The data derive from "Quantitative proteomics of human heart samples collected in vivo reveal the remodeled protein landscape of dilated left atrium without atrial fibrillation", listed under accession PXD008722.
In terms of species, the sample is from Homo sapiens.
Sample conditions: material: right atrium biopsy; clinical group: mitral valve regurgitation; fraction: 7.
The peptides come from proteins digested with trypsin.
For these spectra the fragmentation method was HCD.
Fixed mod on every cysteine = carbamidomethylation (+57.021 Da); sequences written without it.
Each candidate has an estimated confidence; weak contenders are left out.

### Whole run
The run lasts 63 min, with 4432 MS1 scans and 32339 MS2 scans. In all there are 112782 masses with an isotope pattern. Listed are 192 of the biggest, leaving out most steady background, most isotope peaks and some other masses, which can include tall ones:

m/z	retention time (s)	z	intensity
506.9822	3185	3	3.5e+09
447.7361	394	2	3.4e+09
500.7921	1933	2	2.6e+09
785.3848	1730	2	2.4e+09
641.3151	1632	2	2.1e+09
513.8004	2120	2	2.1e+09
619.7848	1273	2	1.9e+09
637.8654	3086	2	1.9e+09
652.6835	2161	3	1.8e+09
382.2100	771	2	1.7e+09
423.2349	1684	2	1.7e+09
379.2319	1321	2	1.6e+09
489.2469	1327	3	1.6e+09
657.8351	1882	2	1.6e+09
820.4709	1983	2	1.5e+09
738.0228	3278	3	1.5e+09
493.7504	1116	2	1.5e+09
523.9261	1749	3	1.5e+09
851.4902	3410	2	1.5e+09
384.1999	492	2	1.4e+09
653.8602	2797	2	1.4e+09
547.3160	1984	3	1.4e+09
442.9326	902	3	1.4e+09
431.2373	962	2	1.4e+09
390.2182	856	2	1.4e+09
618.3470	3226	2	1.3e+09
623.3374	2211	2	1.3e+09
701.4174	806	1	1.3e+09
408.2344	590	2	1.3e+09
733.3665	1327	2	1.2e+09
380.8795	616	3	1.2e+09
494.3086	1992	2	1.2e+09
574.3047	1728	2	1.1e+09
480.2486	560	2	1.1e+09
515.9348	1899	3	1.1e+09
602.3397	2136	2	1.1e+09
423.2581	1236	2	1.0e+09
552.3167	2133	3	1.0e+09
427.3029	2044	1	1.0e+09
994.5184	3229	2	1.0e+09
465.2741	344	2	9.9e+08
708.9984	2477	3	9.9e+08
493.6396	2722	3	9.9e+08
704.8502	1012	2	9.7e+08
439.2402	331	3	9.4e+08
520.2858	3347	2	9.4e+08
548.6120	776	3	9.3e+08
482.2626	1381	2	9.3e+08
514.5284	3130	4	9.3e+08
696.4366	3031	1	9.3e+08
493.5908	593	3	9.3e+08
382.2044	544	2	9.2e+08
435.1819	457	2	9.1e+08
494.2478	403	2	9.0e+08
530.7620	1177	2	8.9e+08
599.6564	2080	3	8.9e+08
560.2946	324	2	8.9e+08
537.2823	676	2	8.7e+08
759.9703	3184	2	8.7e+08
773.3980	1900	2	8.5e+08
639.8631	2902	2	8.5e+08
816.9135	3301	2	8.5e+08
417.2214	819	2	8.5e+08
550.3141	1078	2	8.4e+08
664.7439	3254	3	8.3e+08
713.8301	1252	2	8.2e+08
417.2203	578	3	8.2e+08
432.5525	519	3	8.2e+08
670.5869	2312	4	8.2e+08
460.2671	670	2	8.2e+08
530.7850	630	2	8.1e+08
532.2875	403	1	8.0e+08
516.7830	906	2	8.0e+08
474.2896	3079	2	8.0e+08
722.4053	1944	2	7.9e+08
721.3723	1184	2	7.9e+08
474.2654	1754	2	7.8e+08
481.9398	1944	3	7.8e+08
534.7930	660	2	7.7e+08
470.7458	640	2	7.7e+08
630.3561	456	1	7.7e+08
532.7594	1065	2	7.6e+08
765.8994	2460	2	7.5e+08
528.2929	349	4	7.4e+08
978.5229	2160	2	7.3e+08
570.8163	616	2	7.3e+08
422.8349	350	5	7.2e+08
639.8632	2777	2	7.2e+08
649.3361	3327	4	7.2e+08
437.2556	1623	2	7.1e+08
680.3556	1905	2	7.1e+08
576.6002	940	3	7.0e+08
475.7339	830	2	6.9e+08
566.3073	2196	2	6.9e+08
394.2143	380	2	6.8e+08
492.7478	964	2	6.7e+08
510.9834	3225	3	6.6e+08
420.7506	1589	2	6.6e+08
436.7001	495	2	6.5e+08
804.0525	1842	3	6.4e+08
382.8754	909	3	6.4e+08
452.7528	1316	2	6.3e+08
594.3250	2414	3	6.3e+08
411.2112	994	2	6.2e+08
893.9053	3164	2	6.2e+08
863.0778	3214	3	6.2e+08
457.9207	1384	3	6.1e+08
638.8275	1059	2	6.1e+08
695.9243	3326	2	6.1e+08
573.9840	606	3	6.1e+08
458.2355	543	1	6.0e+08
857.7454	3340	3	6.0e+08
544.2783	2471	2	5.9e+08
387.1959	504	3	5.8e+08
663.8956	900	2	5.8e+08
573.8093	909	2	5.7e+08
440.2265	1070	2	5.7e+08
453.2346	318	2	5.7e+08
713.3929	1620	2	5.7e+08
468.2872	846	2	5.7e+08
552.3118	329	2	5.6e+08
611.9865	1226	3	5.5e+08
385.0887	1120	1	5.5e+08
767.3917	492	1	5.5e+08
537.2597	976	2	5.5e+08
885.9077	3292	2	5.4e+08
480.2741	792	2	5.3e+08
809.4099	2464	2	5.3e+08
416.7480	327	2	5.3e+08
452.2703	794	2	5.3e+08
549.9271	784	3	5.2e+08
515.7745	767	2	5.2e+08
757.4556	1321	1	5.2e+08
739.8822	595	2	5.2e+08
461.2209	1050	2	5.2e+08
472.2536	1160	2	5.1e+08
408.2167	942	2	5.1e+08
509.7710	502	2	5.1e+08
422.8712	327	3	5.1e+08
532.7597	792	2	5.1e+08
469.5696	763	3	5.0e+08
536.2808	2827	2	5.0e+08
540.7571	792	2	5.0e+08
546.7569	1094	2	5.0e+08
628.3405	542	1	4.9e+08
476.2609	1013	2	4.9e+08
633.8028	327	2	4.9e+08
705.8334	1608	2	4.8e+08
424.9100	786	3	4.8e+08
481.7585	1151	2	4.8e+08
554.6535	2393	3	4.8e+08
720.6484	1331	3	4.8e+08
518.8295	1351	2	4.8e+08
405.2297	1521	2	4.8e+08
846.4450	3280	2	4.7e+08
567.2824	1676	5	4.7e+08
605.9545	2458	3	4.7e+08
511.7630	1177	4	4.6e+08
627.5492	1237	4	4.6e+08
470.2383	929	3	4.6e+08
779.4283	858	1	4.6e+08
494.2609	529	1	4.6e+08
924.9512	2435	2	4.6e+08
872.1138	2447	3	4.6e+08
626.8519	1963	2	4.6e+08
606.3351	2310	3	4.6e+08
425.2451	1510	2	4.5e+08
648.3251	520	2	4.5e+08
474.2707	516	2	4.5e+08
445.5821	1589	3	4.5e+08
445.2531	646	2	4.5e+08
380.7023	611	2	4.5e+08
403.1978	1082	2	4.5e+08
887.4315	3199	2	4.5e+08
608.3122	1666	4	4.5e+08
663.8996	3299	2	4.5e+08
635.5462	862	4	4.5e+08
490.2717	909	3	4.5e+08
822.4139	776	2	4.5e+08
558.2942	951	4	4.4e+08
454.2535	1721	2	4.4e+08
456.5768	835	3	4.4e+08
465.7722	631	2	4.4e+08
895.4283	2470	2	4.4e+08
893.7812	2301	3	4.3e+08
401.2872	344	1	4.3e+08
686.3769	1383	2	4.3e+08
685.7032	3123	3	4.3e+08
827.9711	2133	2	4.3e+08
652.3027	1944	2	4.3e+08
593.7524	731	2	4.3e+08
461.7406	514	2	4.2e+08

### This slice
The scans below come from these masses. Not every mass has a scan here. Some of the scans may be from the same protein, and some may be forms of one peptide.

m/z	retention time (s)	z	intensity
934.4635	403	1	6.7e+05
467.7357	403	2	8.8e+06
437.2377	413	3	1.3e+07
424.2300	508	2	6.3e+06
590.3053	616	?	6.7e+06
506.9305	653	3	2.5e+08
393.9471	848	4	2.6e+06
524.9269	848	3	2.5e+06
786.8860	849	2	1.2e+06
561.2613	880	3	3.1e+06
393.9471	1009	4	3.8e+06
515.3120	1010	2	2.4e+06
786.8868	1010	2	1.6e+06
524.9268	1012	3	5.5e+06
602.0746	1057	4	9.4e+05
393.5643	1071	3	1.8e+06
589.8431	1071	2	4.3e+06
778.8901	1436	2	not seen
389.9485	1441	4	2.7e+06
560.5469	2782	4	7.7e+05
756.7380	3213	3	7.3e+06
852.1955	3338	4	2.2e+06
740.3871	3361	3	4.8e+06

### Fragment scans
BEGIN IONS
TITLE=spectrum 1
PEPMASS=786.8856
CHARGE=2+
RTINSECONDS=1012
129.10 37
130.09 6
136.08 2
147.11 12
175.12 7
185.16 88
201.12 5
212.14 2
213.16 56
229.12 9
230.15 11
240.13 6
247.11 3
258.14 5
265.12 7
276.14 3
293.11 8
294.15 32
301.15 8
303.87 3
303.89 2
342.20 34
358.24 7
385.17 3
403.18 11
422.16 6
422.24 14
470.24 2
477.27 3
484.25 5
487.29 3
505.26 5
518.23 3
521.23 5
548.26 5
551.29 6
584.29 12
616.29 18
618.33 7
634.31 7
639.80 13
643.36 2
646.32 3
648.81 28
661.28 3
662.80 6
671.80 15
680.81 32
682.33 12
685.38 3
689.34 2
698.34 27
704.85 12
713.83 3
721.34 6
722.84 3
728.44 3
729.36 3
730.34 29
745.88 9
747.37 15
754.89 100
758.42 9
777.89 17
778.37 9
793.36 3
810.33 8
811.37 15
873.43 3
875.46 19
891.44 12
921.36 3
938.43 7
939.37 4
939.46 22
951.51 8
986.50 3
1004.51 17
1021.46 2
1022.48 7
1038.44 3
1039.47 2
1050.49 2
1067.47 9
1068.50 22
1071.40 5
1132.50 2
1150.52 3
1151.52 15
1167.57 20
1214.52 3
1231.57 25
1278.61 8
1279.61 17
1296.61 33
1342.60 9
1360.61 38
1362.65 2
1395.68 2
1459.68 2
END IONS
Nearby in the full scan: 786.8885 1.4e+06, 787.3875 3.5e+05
Possible identities:
1. IVEYEKEMEKM[+15.9949]K [99%]
From: ATP synthase peripheral stalk subunit d, mitochondrial (ATP5PD, O75947)
Fragment annotation: 147.11: y(1), 294.15: y(2), 422.24: y(3), 551.29: y(4), 682.33: y(5), 811.37: y(6), 939.46: y(7), 470.24: y(7)(2+), 1068.50: y(8), 1231.57: y(9), 616.29: y(9)(2+), 1360.61: y(10), 680.81: y(10)(2+), 1459.68: y(11), 730.34: y(11)(2+), 213.16: b(2), 342.20: b(3), 505.26: b(4), 634.31: b(5), 891.44: b(7), 1022.48: b(8), 1151.52: b(9), 1279.61: b(10), 713.83: b(11)(2+), 129.10: y(1)-H2O, 130.09: y(1)-NH3, 230.15: y(2)-CH4SO, 276.14: y(2)-H2O, 358.24: y(3)-CH4SO, 487.29: y(4)-CH4SO, 618.33: y(5)-CH4SO, 747.37: y(6)-CH4SO, 793.36: y(6)-H2O, 875.46: y(7)-CH4SO, 1004.51: y(8)-CH4SO, 1050.49: y(8)-H2O, 1167.57: y(9)-CH4SO, 584.29: y(9)-CH4SO(2+), 1296.61: y(10)-CH4SO, 1342.60: y(10)-H2O, 648.81: y(10)-CH4SO(2+), 671.80: y(10)-H2O(2+), 1395.68: y(11)-CH4SO, 698.34: y(11)-CH4SO(2+), 721.34: y(11)-H2O(2+), 873.43: b(7)-H2O, 1362.65: b(11)-CH4SO, 185.16: a(2), 477.27: a(4), 754.89: p-CH4SO(2+), 777.89: p-H2O(2+), 778.37: p-NH3(2+), 201.12: VE-CO internal, 229.12: VE internal, 240.13: EK-H2O internal, 258.14: EK internal, 265.12: EY-CO internal, 293.11: EY internal, 422.16: EYE internal, 518.23: EKEM internal, 521.23: VEYE internal, 136.08: immonium Y

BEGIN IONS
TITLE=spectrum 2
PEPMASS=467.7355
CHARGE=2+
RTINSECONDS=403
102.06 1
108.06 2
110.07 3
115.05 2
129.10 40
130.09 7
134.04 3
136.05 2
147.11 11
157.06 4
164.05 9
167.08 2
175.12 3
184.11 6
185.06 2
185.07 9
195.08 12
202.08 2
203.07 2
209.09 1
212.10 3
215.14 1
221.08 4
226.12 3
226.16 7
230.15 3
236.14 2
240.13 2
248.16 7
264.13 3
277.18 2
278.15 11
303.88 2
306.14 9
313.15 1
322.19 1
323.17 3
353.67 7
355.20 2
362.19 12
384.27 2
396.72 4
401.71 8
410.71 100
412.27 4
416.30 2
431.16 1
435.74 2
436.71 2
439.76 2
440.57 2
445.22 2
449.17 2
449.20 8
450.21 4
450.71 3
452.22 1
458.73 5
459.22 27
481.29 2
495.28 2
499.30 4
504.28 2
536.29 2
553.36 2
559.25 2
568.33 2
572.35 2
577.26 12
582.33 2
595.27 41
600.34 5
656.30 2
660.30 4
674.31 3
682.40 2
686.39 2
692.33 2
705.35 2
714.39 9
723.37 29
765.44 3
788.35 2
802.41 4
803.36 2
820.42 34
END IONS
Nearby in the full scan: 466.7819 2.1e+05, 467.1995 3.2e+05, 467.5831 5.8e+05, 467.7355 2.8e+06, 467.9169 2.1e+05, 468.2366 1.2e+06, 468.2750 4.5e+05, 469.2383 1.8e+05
Possible identities:
1. NPKEW[+31.9898]TK [90%]
From: Glycogen phosphorylase, brain form (PYGB, P11216)
Fragment annotation: 147.11: y(1), 248.16: y(2), 595.27: y(4), 723.37: y(5), 362.19: y(5)(2+), 820.42: y(6), 410.71: y(6)(2+), 212.10: b(2), 788.35: b(6), 129.10: y(1)-H2O, 130.09: y(1)-NH3, 230.15: y(2)-H2O, 449.20: y(3)-NH3, 577.26: y(4)-H2O, 705.35: y(5)-H2O, 353.67: y(5)-NH3(2+), 802.41: y(6)-H2O, 401.71: y(6)-H2O(2+), 195.08: b(2)-NH3, 322.19: b(3)-H2O, 323.17: b(3)-NH3, 452.22: b(4)-NH3, 226.12: b(4)-H2O(2+), 184.11: a(2), 458.73: p-H2O(2+), 459.22: p-NH3(2+), 226.16: PK internal, 355.20: PKE internal, 431.16: EW[+31.9898]T-H2O internal, 449.17: EW[+31.9898]T internal, 674.31: PKEW[+31.9898]T internal, 102.06: immonium E

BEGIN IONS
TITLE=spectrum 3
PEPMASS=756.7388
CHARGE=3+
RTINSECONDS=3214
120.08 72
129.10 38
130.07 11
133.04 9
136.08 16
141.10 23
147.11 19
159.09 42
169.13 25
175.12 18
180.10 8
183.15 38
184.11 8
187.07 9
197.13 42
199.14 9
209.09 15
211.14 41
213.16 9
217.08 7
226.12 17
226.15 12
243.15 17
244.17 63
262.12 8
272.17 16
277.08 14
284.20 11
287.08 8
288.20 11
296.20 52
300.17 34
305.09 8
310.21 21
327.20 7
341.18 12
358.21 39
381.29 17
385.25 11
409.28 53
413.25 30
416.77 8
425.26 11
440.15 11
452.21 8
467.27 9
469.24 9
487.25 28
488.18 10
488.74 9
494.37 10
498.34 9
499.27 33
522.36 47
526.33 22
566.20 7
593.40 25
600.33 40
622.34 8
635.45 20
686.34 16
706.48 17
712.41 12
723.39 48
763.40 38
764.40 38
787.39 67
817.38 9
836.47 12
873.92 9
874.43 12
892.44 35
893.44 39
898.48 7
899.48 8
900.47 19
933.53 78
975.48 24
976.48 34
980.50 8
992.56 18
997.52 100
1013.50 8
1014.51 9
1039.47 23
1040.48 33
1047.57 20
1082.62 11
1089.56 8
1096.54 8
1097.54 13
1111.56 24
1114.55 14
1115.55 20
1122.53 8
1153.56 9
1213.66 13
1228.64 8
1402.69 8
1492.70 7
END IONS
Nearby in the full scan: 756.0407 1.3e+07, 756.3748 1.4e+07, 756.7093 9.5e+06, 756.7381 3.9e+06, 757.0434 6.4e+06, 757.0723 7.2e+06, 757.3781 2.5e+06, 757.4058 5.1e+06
Possible identities:
1. IPVVLLACGSFNPITNM[+15.9949]HLR [99%]
From: Nicotinamide/nicotinic acid mononucleotide adenylyltransferase 3 (NMNAT3, Q96T66)
Fragment annotation: 175.12: y(1), 288.20: y(2), 425.26: y(3), 686.34: y(5), 787.39: y(6), 900.47: y(7), 997.52: y(8), 499.27: y(8)(2+), 1111.56: y(9), 1402.69: y(12), 817.38: y(14)(2+), 873.92: y(15)(2+), 211.14: b(2), 310.21: b(3), 409.28: b(4), 522.36: b(5), 635.45: b(6), 706.48: b(7), 622.34: y(5)-CH4SO, 723.39: y(6)-CH4SO, 836.47: y(7)-CH4SO, 933.53: y(8)-CH4SO, 980.50: y(8)-NH3, 467.27: y(8)-CH4SO(2+), 1047.57: y(9)-CH4SO, 992.56: b(10)-H2O, 183.15: a(2), 381.29: a(4), 494.37: a(5), 287.08: CGS-H2O internal, 296.20: PVV internal, 305.09: CGS internal, 593.40: PVVLLA internal, 120.08: immonium F, 133.04: immonium C(cam), 874.43: y(15)(2+) isotope
Probable co-eluting peptide: NKGIIWGEDTLM[+15.9949]EYLENPK (3+), giving 147.11: y(1), 243.15: b(2), 244.17: y(2), 358.21: y(3), 413.25: b(4), 487.25: y(4), 526.33: b(5), 600.33: y(5), 712.41: b(6), 763.40: y(6), 892.44: y(7), 898.48: b(8), 1013.50: b(9), 1039.47: y(8), 1114.55: b(10)

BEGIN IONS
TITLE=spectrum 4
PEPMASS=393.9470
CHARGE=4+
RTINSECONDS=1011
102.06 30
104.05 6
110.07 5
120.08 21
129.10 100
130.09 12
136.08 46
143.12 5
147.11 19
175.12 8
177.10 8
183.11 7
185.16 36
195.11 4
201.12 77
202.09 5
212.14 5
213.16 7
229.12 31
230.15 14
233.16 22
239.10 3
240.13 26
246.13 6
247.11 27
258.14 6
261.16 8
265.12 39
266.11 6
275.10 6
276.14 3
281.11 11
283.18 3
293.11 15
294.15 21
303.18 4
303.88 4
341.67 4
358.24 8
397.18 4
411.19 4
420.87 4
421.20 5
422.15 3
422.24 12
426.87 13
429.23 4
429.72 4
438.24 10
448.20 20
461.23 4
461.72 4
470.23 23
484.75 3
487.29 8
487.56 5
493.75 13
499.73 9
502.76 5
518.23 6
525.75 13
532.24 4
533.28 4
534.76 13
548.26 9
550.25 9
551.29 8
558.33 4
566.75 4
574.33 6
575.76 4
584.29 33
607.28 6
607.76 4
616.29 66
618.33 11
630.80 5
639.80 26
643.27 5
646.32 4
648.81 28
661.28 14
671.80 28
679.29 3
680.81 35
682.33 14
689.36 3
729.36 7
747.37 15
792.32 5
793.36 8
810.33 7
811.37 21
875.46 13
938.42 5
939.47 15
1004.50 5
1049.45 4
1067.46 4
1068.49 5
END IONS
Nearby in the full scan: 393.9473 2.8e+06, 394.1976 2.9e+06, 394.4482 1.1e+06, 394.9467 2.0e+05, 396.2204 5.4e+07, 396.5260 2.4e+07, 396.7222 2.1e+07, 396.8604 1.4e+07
Same neutral mass as scan 1, at another charge and at about the same time. Shared peaks include that scan's y(3), y(4), y(5), y(6), y(7), y(7)(2+), y(9)(2+) and y(10)(2+).
Possible identities:
1. IVEYEKEMEKM[+15.9949]K [99%]
From: ATP synthase peripheral stalk subunit d, mitochondrial (ATP5PD, O75947)
Fragment annotation: 147.11: y(1), 294.15: y(2), 422.24: y(3), 551.29: y(4), 682.33: y(5), 341.67: y(5)(2+), 811.37: y(6), 939.47: y(7), 470.23: y(7)(2+), 534.76: y(8)(2+), 616.29: y(9)(2+), 411.19: y(9)(3+), 680.81: y(10)(2+), 213.16: b(2), 129.10: y(1)-H2O, 130.09: y(1)-NH3, 230.15: y(2)-CH4SO, 276.14: y(2)-H2O, 358.24: y(3)-CH4SO, 487.29: y(4)-CH4SO, 533.28: y(4)-H2O, 618.33: y(5)-CH4SO, 747.37: y(6)-CH4SO, 793.36: y(6)-H2O, 397.18: y(6)-H2O(2+), 875.46: y(7)-CH4SO, 438.24: y(7)-CH4SO(2+), 461.23: y(7)-H2O(2+), 461.72: y(7)-NH3(2+), 1004.50: y(8)-CH4SO, 502.76: y(8)-CH4SO(2+), 525.75: y(8)-H2O(2+), 584.29: y(9)-CH4SO(2+), 607.28: y(9)-H2O(2+), 648.81: y(10)-CH4SO(2+), 671.80: y(10)-H2O(2+), 185.16: a(2), 421.20: YEK internal, 422.15: EYE internal, 518.23: EKEM internal, 550.25: EYEK internal, 102.06: immonium E, 104.05: immonium M, 136.08: immonium Y

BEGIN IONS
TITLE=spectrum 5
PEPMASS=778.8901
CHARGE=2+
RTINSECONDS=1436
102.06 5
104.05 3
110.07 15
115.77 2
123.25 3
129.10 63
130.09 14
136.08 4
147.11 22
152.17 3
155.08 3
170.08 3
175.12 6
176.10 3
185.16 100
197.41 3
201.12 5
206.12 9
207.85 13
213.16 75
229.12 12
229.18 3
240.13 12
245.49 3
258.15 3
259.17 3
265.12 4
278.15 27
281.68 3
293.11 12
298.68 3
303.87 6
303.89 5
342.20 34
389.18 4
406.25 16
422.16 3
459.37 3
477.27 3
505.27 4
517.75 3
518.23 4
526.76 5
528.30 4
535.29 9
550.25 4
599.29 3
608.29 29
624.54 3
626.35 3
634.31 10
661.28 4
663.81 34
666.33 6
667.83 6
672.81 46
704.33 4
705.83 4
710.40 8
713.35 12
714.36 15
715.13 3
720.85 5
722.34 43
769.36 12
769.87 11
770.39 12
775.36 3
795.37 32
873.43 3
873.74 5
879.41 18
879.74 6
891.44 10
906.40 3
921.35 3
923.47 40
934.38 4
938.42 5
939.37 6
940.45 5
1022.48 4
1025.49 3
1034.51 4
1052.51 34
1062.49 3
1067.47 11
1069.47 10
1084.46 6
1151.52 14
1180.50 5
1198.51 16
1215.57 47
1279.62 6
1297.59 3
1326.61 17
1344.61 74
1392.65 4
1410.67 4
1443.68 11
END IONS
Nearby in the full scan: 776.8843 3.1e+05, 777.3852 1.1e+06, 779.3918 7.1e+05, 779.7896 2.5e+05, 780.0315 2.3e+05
Relative to scan 1, the neutral mass is about 15.99 Da lighter. Shared peaks include that scan's b(3), b(4), b(5), b(7), b(8), b(9), b(10) and y(1). Moved by the same mass, divided by the ion's charge: scan 1's b(11)(2+) to 705.83, y(2) to 278.15, y(3) to 406.25, y(4) to 535.29, y(5) to 666.33.
Possible identities:
1. IVEYEKEMEKMK [99%]
From: ATP synthase peripheral stalk subunit d, mitochondrial (ATP5PD, O75947)
Fragment annotation: 147.11: y(1), 278.15: y(2), 406.25: y(3), 535.29: y(4), 666.33: y(5), 795.37: y(6), 923.47: y(7), 1052.51: y(8), 526.76: y(8)(2+), 1215.57: y(9), 608.29: y(9)(2+), 1344.61: y(10), 672.81: y(10)(2+), 1443.68: y(11), 722.34: y(11)(2+), 213.16: b(2), 342.20: b(3), 505.27: b(4), 634.31: b(5), 891.44: b(7), 1022.48: b(8), 1151.52: b(9), 1279.62: b(10), 1410.67: b(11), 705.83: b(11)(2+), 129.10: y(1)-H2O, 130.09: y(1)-NH3, 389.18: y(6)-H2O(2+), 1034.51: y(8)-H2O, 517.75: y(8)-H2O(2+), 599.29: y(9)-H2O(2+), 1326.61: y(10)-H2O, 663.81: y(10)-H2O(2+), 873.43: b(7)-H2O, 1392.65: b(11)-H2O, 185.16: a(2), 477.27: a(4), 201.12: VE-CO internal, 229.12: VE internal, 240.13: EK-H2O internal, 258.15: EK internal, 265.12: EY-CO internal, 293.11: EY internal, 422.16: EYE internal, 518.23: EKEM internal, 550.25: EYEK internal, 102.06: immonium E, 104.05: immonium M, 136.08: immonium Y

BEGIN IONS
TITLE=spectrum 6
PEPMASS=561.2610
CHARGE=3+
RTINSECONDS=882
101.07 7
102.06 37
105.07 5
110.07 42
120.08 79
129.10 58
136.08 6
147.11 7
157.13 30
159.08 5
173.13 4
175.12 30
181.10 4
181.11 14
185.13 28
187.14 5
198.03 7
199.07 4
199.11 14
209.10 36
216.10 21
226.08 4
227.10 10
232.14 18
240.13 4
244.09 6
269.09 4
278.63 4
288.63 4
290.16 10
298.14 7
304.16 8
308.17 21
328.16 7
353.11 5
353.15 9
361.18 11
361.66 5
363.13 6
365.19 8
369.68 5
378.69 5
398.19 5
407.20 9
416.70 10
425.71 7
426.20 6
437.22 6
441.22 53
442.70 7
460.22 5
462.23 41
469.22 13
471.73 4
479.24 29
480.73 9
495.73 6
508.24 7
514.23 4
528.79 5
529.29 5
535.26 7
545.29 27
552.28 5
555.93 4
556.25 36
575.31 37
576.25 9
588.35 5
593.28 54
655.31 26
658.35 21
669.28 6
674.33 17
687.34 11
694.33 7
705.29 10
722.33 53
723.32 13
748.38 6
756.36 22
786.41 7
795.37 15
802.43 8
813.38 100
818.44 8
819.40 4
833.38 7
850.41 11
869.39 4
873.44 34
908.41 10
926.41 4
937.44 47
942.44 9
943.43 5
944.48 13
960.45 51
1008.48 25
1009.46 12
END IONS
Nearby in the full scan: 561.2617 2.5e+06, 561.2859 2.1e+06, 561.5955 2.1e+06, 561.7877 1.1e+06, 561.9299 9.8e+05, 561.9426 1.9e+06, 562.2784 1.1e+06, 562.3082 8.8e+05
Possible identities:
1. HAVGNNEFGTVDHER [99%]
From: [Pyruvate dehydrogenase [acetyl-transferring]]-phosphatase 1, mitochondrial (PDP1, Q9P0J1)
Fragment annotation: 175.12: y(1), 304.16: y(2), 441.22: y(3), 556.25: y(4), 278.63: y(4)(2+), 655.31: y(5), 328.16: y(5)(2+), 756.36: y(6), 378.69: y(6)(2+), 813.38: y(7), 407.20: y(7)(2+), 960.45: y(8), 480.73: y(8)(2+), 209.10: b(2), 308.17: b(3), 365.19: b(4), 479.24: b(5), 593.28: b(6), 361.66: b(7)(2+), 869.39: b(8), 926.41: b(9), 369.68: y(6)-H2O(2+), 795.37: y(7)-H2O, 398.19: y(7)-H2O(2+), 942.44: y(8)-H2O, 943.43: y(8)-NH3, 471.73: y(8)-H2O(2+), 290.16: b(3)-H2O, 576.25: b(6)-NH3, 288.63: b(6)-NH3(2+), 705.29: b(7)-NH3, 353.15: b(7)-NH3(2+), 181.11: a(2), 159.08: GT internal, 216.10: NE-CO internal, 226.08: NE-H2O internal, 244.09: NE internal, 102.06: immonium E, 110.07: immonium H, 120.08: immonium F

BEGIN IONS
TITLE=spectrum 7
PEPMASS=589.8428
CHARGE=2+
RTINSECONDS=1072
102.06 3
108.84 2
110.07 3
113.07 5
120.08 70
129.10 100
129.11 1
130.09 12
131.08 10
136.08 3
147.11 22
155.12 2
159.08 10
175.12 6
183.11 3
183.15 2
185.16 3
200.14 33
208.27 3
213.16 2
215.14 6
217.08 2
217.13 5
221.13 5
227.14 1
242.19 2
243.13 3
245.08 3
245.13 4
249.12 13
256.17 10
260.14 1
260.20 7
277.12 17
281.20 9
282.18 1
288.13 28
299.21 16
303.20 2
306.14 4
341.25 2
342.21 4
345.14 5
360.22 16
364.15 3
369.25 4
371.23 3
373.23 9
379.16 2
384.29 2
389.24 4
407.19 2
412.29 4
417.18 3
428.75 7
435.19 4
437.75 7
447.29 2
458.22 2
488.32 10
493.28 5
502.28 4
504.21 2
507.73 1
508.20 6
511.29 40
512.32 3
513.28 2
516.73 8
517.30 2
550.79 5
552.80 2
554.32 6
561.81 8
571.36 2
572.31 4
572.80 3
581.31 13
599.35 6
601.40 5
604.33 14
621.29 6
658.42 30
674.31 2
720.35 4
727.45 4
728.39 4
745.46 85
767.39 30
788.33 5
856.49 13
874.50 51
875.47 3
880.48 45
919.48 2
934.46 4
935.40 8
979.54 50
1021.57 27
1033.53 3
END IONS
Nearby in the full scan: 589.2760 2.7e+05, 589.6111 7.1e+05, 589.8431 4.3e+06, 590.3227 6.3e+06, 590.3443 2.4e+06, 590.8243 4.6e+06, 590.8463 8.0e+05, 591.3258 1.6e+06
Possible identities:
1. AKVIYSQELK [99%]
From: F-box only protein 40 (FBXO40, Q9UH90)
Fragment annotation: 147.11: y(1), 260.20: y(2), 389.24: y(3), 517.30: y(4), 604.33: y(5), 767.39: y(6), 880.48: y(7), 979.54: y(8), 554.32: y(9)(2+), 200.14: b(2), 299.21: b(3), 412.29: b(4), 919.48: b(8), 129.10: y(1)-H2O, 130.09: y(1)-NH3, 242.19: y(2)-H2O, 371.23: y(3)-H2O, 183.11: b(2)-NH3, 281.20: b(3)-H2O, 282.18: b(3)-NH3, 384.29: a(4), 341.25: KVI internal, 345.14: SQE internal, 379.16: YSQ internal, 458.22: SQEL internal, 508.20: YSQE internal, 102.06: immonium E, 136.08: immonium Y
Probable co-eluting peptide: GTFESGLKGGVK (2+), giving 159.08: b(2), 303.20: y(3), 306.14: b(3), 360.22: y(4), 435.19: b(4), 488.32: y(5), 601.40: y(6), 658.42: y(7), 745.46: y(8), 874.50: y(9), 934.46: b(10), 1021.57: y(10), 1033.53: b(11)

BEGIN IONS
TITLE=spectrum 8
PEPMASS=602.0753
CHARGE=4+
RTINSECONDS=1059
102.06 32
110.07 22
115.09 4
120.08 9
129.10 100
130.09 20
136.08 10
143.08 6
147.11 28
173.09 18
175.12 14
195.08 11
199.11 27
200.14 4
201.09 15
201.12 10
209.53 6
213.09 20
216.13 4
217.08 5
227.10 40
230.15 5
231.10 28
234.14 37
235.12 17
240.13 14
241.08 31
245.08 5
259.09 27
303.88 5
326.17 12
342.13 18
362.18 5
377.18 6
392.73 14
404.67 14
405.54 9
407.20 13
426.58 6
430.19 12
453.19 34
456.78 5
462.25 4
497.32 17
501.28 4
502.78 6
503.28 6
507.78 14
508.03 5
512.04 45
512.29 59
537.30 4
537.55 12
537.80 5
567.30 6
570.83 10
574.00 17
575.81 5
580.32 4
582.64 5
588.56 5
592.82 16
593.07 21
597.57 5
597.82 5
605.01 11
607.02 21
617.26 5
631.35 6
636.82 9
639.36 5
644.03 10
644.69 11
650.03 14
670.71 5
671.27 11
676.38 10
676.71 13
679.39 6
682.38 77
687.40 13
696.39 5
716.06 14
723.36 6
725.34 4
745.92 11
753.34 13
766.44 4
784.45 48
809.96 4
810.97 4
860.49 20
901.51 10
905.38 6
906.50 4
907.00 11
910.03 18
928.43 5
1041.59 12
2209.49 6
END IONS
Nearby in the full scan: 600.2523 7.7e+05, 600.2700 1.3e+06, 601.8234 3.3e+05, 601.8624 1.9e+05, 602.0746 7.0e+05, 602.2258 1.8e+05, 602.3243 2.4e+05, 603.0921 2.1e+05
Possible identities:
1. EETPEVTKVNHVEKPPKVESK selected as M+1 [99%]
From: Microtubule-associated protein 1B (MAP1B, P46821)
Fragment annotation: 147.11: y(1), 234.14: y(2), 462.25: y(4), 687.40: y(6), 784.45: y(7), 392.73: y(7)(2+), 456.78: y(8)(2+), 1041.59: y(9), 570.83: y(10)(2+), 639.36: y(11)(2+), 426.58: y(11)(3+), 696.39: y(12)(2+), 745.92: y(13)(2+), 809.96: y(14)(2+), 860.49: y(15)(2+), 574.00: y(15)(3+), 910.03: y(16)(2+), 607.02: y(16)(3+), 650.03: y(17)(3+), 682.38: y(18)(3+), 512.04: y(18)(4+), 716.06: y(19)(3+), 537.30: y(19)(4+), 259.09: b(2), 129.10: y(1)-H2O, 130.09: y(1)-NH3, 216.13: y(2)-H2O, 173.09: y(3)-H2O(2+), 766.44: y(7)-H2O, 512.29: y(9)-H2O(2+), 901.51: y(16)-NH3(2+), 241.08: b(2)-H2O, 342.13: b(3)-H2O, 102.06: a(1), 231.10: a(2), 597.57: p-NH3(4+), 199.11: TP internal, 201.12: VT internal, 217.08: ES internal, 227.10: PE internal, 230.15: TK internal, 326.17: PEV internal, 110.07: immonium H, 537.55: y(19)(4+) isotope, 537.80: y(19)(4+) 2nd isotope, 597.82: p-NH3(4+) isotope

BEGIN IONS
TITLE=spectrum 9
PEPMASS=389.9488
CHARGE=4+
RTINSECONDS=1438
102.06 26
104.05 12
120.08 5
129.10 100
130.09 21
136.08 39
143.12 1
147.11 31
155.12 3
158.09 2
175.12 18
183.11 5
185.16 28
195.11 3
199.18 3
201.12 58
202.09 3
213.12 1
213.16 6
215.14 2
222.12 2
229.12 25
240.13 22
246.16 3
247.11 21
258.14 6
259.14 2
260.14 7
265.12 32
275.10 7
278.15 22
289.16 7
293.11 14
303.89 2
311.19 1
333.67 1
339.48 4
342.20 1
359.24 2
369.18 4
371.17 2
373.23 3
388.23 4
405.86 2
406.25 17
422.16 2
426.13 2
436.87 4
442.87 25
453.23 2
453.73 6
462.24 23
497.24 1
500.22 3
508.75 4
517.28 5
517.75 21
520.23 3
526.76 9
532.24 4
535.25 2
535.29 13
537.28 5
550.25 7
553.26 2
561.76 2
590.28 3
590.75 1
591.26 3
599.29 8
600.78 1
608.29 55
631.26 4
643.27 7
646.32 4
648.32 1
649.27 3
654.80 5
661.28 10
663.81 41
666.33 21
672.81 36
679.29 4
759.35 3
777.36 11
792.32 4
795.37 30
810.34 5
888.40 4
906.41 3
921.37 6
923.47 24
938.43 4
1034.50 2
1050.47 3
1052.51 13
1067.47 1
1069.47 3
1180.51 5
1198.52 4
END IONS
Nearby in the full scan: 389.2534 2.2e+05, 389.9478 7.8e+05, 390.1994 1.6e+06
Same neutral mass as scan 5, in a different charge state and at about the same time. The peaks in common include scan 5's y(4), y(5), y(6), y(7), y(8), y(8)(2+), y(9)(2+) and y(10)(2+).
Possible identities:
1. IVEYEKEMEKMK [99%]
From: ATP synthase peripheral stalk subunit d, mitochondrial (ATP5PD, O75947)
Fragment annotation: 147.11: y(1), 278.15: y(2), 406.25: y(3), 535.29: y(4), 666.33: y(5), 333.67: y(5)(2+), 795.37: y(6), 923.47: y(7), 462.24: y(7)(2+), 1052.51: y(8), 526.76: y(8)(2+), 608.29: y(9)(2+), 405.86: y(9)(3+), 672.81: y(10)(2+), 213.16: b(2), 342.20: b(3), 129.10: y(1)-H2O, 130.09: y(1)-NH3, 260.14: y(2)-H2O, 388.23: y(3)-H2O, 195.11: y(3)-NH3(2+), 517.28: y(4)-H2O, 259.14: y(4)-H2O(2+), 648.32: y(5)-H2O, 777.36: y(6)-H2O, 453.23: y(7)-H2O(2+), 453.73: y(7)-NH3(2+), 1034.50: y(8)-H2O, 517.75: y(8)-H2O(2+), 599.29: y(9)-H2O(2+), 663.81: y(10)-H2O(2+), 185.16: a(2), 201.12: VE-CO internal, 229.12: VE internal, 240.13: EK-H2O internal, 258.14: EK internal, 265.12: EY-CO internal, 275.10: EY-H2O internal, 293.11: EY internal, 422.16: EYE internal, 520.23: MEKM internal, 550.25: EYEK internal, 102.06: immonium E, 104.05: immonium M, 136.08: immonium Y

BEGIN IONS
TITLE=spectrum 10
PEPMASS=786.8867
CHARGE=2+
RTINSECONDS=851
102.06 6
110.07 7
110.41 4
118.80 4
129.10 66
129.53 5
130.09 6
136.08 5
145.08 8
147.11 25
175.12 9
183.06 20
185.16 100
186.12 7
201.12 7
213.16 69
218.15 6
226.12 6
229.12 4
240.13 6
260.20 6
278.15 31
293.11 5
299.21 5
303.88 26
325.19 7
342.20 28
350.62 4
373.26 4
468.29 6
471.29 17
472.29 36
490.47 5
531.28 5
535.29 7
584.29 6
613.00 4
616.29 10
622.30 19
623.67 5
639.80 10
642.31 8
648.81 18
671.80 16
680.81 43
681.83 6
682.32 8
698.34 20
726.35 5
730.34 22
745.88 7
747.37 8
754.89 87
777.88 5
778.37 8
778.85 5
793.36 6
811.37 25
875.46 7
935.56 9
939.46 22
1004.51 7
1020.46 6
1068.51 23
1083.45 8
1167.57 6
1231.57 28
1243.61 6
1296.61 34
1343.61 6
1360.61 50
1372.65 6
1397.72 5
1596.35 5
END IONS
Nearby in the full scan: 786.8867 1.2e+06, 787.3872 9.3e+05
The same neutral mass as scan 4, in a different charge state, but 3 min earlier. A modification may sit on another residue here, which would move the fragments between the two sites. Shared peaks include that scan's b(2), y(1), y(5), y(6), y(7), y(9)(2+) and y(10)(2+).
Possible identities:
1. IVEYEKEM[+15.9949]EKMK [99%]
From: ATP synthase peripheral stalk subunit d, mitochondrial (ATP5PD, O75947)
Fragment annotation: 147.11: y(1), 278.15: y(2), 535.29: y(4), 682.32: y(5), 811.37: y(6), 939.46: y(7), 1068.51: y(8), 1231.57: y(9), 616.29: y(9)(2+), 1360.61: y(10), 680.81: y(10)(2+), 730.34: y(11)(2+), 213.16: b(2), 342.20: b(3), 129.10: y(1)-H2O, 130.09: y(1)-NH3, 747.37: y(6)-CH4SO, 793.36: y(6)-H2O, 875.46: y(7)-CH4SO, 1004.51: y(8)-CH4SO, 1167.57: y(9)-CH4SO, 584.29: y(9)-CH4SO(2+), 1296.61: y(10)-CH4SO, 648.81: y(10)-CH4SO(2+), 671.80: y(10)-H2O(2+), 698.34: y(11)-CH4SO(2+), 1020.46: b(8)-H2O, 639.80: b(10)-NH3(2+), 185.16: a(2), 754.89: p-CH4SO(2+), 777.88: p-H2O(2+), 778.37: p-NH3(2+), 201.12: VE-CO internal, 229.12: VE internal, 293.11: EY internal, 102.06: immonium E, 136.08: immonium Y

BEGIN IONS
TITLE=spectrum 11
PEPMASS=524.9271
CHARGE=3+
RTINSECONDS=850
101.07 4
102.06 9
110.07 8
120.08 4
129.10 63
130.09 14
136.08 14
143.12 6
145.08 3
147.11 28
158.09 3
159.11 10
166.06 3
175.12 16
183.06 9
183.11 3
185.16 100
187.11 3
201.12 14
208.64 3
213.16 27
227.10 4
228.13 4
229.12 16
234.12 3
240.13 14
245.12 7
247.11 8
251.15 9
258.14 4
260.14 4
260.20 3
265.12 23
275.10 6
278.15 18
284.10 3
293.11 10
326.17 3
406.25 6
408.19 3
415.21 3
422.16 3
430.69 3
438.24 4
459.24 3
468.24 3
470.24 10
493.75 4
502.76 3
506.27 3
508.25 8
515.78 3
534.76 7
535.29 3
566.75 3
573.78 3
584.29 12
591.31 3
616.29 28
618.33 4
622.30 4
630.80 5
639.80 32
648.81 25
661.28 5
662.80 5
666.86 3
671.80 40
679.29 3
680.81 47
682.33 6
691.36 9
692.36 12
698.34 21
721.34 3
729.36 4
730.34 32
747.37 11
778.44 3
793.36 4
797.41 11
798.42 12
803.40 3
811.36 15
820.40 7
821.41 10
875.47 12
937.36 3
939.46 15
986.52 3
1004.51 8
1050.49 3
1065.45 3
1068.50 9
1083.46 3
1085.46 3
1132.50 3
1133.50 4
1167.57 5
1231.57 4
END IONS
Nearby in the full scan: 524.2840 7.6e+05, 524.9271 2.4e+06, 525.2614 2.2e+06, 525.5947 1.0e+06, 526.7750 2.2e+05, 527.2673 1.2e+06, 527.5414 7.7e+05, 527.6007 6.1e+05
Same neutral mass as scan 4, at another charge, but 3 min earlier. A modification may sit on another residue here, which would move the fragments between the two sites. The peaks in common include that scan's y(1), y(5), y(6), y(7), y(7)(2+), y(8)(2+), y(9)(2+) and y(10)(2+).
Possible identities:
1. IVEYEKEM[+15.9949]EKMK [99%]
From: ATP synthase peripheral stalk subunit d, mitochondrial (ATP5PD, O75947)
Fragment annotation: 147.11: y(1), 278.15: y(2), 406.25: y(3), 535.29: y(4), 682.33: y(5), 811.36: y(6), 939.46: y(7), 470.24: y(7)(2+), 1068.50: y(8), 534.76: y(8)(2+), 1231.57: y(9), 616.29: y(9)(2+), 680.81: y(10)(2+), 730.34: y(11)(2+), 213.16: b(2), 129.10: y(1)-H2O, 130.09: y(1)-NH3, 260.14: y(2)-H2O, 618.33: y(5)-CH4SO, 747.37: y(6)-CH4SO, 793.36: y(6)-H2O, 875.47: y(7)-CH4SO, 438.24: y(7)-CH4SO(2+), 1004.51: y(8)-CH4SO, 1050.49: y(8)-H2O, 502.76: y(8)-CH4SO(2+), 1167.57: y(9)-CH4SO, 584.29: y(9)-CH4SO(2+), 648.81: y(10)-CH4SO(2+), 671.80: y(10)-H2O(2+), 698.34: y(11)-CH4SO(2+), 721.34: y(11)-H2O(2+), 639.80: b(10)-NH3(2+), 185.16: a(2), 201.12: VE-CO internal, 229.12: VE internal, 240.13: EK-H2O internal, 258.14: EK internal, 265.12: EY-CO internal, 275.10: EY-H2O internal, 293.11: EY internal, 422.16: EYE internal, 102.06: immonium E, 136.08: immonium Y

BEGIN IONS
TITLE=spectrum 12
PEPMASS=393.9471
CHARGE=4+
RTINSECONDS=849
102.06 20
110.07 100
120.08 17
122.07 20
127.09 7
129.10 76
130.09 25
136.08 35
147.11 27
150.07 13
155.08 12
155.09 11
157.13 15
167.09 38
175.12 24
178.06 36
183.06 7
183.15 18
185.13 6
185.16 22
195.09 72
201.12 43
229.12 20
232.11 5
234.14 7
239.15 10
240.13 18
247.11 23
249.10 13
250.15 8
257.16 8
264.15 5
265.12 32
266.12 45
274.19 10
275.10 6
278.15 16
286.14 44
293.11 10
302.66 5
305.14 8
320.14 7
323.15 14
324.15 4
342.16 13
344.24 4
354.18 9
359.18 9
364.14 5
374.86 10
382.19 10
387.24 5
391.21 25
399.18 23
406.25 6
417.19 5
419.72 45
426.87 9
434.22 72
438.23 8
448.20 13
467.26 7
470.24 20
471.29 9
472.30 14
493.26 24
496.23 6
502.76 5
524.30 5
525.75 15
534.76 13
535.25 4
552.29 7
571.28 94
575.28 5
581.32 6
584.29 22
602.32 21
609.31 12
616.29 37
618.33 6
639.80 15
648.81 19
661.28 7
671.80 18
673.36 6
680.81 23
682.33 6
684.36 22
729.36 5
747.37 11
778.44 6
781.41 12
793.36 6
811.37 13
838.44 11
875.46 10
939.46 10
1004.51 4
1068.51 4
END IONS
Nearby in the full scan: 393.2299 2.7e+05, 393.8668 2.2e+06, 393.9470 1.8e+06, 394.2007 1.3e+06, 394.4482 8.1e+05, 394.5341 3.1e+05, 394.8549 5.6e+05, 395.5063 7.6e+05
Same neutral mass as scan 11, in a different charge state and at about the same time. Shared peaks include scan 11's y(5), y(6), y(7), y(7)(2+), y(8), y(8)(2+), y(9)(2+) and y(10)(2+).
Possible identities:
1. IVEYEKEM[+15.9949]EKMK [99%]
From: ATP synthase peripheral stalk subunit d, mitochondrial (ATP5PD, O75947)
Fragment annotation: 147.11: y(1), 278.15: y(2), 406.25: y(3), 682.33: y(5), 811.37: y(6), 939.46: y(7), 470.24: y(7)(2+), 1068.51: y(8), 534.76: y(8)(2+), 616.29: y(9)(2+), 680.81: y(10)(2+), 129.10: y(1)-H2O, 130.09: y(1)-NH3, 618.33: y(5)-CH4SO, 747.37: y(6)-CH4SO, 793.36: y(6)-H2O, 875.46: y(7)-CH4SO, 438.23: y(7)-CH4SO(2+), 1004.51: y(8)-CH4SO, 502.76: y(8)-CH4SO(2+), 525.75: y(8)-H2O(2+), 584.29: y(9)-CH4SO(2+), 648.81: y(10)-CH4SO(2+), 671.80: y(10)-H2O(2+), 639.80: b(10)-NH3(2+), 185.16: a(2), 102.06: immonium E, 136.08: immonium Y
Probable co-eluting peptide: GHFGPIHCVR (3+), giving 175.12: y(1), 195.09: b(2), 274.19: y(2), 342.16: b(3), 399.18: b(4), 434.22: y(3), 496.23: b(5), 571.28: y(4), 609.31: b(6), 684.36: y(5), 781.41: y(6), 838.44: y(7)

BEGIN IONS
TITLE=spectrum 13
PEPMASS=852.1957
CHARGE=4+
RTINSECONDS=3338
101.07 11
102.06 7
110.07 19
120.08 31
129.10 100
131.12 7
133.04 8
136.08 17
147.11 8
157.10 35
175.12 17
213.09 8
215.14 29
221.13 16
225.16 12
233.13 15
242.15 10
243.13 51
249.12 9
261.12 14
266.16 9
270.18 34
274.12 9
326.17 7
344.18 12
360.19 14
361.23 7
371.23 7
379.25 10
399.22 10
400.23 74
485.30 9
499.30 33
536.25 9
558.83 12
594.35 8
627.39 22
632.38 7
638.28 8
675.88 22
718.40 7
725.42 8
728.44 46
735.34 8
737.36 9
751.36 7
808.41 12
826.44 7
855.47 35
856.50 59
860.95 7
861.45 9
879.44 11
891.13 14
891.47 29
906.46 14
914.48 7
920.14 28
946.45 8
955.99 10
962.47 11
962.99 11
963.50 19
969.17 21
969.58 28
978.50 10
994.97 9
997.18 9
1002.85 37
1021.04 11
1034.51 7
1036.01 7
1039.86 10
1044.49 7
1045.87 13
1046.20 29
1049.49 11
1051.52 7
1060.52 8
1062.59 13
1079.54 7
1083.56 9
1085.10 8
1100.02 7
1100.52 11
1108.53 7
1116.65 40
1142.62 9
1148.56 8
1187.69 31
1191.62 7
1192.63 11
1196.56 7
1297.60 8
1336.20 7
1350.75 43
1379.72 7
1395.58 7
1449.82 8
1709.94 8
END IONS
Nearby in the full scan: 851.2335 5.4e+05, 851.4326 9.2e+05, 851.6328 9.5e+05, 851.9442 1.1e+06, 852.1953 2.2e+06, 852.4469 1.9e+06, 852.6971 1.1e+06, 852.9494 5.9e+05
Possible identities: no confident match

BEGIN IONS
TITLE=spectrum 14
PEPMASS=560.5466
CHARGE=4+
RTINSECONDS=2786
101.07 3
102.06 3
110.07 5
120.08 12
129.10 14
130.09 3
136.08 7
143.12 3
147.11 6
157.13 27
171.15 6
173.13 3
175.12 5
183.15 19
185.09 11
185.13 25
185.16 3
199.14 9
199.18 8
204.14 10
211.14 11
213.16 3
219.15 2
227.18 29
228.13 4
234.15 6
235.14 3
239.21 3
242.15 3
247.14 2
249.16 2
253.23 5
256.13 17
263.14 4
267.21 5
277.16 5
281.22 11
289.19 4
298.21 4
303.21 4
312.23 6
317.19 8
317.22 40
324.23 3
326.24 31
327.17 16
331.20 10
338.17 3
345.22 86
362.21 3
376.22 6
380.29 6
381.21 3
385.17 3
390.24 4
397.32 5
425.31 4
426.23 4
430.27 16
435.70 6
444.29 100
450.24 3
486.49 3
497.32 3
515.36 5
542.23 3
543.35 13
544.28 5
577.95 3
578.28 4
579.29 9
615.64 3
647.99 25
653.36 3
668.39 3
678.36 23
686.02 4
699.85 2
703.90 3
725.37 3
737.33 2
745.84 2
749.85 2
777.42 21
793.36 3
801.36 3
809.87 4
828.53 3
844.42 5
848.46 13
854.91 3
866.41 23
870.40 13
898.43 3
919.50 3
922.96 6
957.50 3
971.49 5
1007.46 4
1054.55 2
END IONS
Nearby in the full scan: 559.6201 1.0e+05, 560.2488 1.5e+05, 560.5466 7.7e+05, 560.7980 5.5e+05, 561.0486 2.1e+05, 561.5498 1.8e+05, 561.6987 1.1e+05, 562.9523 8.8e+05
Possible identities:
1. ALLPILQW[+31.9898]HKHPNDYFSK [85%]
2. something else [15%]
From: [Pyruvate dehydrogenase [acetyl-transferring]]-phosphatase 1, mitochondrial (PDP1, Q9P0J1)
Fragment annotation: 147.11: y(1), 234.15: y(2), 381.21: y(3), 544.28: y(4), 870.40: y(7), 435.70: y(7)(2+), 1007.46: y(8), 745.84: y(11)(2+), 809.87: y(12)(2+), 866.41: y(13)(2+), 577.95: y(13)(3+), 922.96: y(14)(2+), 615.64: y(14)(3+), 971.49: y(15)(2+), 647.99: y(15)(3+), 185.13: b(2), 298.21: b(3), 129.10: y(1)-H2O, 130.09: y(1)-NH3, 737.33: y(11)-NH3(2+), 801.36: y(12)-NH3(2+), 157.13: a(2), 324.23: LLP internal, 101.07: immonium Q, 110.07: immonium H, 120.08: immonium F, 136.08: immonium Y, 578.28: y(13)(3+) isotope

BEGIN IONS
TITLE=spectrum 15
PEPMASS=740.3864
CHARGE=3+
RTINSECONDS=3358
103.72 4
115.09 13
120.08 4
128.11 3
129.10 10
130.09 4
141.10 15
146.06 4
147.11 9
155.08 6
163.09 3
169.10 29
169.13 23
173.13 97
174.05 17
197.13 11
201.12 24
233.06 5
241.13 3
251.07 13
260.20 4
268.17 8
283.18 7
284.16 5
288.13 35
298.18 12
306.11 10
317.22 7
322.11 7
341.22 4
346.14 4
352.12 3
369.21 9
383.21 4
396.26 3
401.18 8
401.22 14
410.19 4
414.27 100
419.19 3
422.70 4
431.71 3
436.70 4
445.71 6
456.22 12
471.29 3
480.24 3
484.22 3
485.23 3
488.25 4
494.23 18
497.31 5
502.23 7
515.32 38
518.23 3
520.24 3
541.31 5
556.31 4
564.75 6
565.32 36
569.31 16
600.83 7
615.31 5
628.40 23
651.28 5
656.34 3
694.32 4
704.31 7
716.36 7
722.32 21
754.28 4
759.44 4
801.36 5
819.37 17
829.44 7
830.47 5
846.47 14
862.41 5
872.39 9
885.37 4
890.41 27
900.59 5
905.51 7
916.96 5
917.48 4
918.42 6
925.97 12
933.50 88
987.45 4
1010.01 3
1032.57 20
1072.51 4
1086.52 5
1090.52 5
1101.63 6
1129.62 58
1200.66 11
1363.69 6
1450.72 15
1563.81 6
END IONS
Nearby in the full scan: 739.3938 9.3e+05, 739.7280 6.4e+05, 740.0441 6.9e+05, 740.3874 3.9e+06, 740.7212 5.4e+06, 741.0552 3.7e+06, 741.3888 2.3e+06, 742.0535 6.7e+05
Possible identities: unknown

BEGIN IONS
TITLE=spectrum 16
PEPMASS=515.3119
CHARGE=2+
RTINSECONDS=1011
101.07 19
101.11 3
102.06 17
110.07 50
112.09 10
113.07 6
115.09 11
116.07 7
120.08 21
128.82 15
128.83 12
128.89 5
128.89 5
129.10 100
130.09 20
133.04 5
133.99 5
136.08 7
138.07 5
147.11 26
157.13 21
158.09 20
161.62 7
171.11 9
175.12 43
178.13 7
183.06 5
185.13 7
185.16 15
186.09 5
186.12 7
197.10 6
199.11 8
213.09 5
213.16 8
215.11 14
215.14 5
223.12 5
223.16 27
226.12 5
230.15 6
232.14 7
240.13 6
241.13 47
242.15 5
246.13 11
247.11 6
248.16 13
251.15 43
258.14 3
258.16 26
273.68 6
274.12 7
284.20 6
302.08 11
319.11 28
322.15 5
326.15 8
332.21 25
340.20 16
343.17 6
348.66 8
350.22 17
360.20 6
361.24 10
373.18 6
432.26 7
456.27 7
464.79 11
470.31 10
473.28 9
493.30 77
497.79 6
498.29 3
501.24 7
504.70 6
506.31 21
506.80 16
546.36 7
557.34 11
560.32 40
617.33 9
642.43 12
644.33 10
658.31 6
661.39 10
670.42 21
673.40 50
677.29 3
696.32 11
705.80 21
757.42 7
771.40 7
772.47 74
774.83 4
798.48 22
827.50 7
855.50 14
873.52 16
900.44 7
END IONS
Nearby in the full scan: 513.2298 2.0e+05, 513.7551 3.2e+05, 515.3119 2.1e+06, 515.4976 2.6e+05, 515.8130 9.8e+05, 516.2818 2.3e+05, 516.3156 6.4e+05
Possible identities:
1. TRVLSLQGR [99%]
From: Ubiquitin carboxyl-terminal hydrolase MINDY-1 (MINDY1, Q8N5J2)
Fragment annotation: 175.12: y(1), 232.14: y(2), 360.20: y(3), 473.28: y(4), 560.32: y(5), 673.40: y(6), 772.47: y(7), 464.79: y(8)(2+), 258.16: b(2), 470.31: b(4), 557.34: b(5), 670.42: b(6), 798.48: b(7), 855.50: b(8), 158.09: y(1)-NH3, 215.11: y(2)-NH3, 343.17: y(3)-NH3, 456.27: y(8)-NH3(2+), 241.13: b(2)-NH3, 340.20: b(3)-NH3, 642.43: a(6), 827.50: a(8), 506.31: p-H2O(2+), 506.80: p-NH3(2+), 101.07: immonium Q, 112.09: immonium R-NH3

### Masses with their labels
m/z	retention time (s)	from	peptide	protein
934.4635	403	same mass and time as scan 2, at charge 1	NPKEW[+31.9898]TK	PYGB
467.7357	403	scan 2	NPKEW[+31.9898]TK	PYGB
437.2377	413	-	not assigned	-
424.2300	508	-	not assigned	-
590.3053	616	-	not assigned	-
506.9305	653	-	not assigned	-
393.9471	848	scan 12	IVEYEKEM[+15.9949]EKMK	ATP5PD
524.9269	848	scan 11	IVEYEKEM[+15.9949]EKMK	ATP5PD
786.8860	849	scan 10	IVEYEKEM[+15.9949]EKMK	ATP5PD
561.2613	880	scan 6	HAVGNNEFGTVDHER	PDP1
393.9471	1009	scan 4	IVEYEKEMEKM[+15.9949]K	ATP5PD
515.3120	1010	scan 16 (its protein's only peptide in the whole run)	TRVLSLQGR	MINDY1 (rests on one peptide)
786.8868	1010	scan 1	IVEYEKEMEKM[+15.9949]K	ATP5PD
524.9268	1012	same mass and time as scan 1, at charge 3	IVEYEKEMEKM[+15.9949]K	ATP5PD
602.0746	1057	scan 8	EETPEVTKVNHVEKPPKVESK selected as M+1	MAP1B
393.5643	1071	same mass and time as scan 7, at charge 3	AKVIYSQELK	FBXO40
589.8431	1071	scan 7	AKVIYSQELK	FBXO40
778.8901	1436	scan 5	IVEYEKEMEKMK	ATP5PD
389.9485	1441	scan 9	IVEYEKEMEKMK	ATP5PD
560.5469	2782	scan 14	ALLPILQW[+31.9898]HKHPNDYFSK	PDP1
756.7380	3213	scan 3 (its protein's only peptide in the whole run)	IPVVLLACGSFNPITNM[+15.9949]HLR	NMNAT3 (rests on one peptide)
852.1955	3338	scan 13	not assigned	-
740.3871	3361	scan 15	not assigned	-

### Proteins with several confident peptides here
- Scans 6 and 14: 2 peptides of [Pyruvate dehydrogenase [acetyl-transferring]]-phosphatase 1, mitochondrial (PDP1, Q9P0J1). These scans cover residues 185-202 and 485-499 of its 537 residues.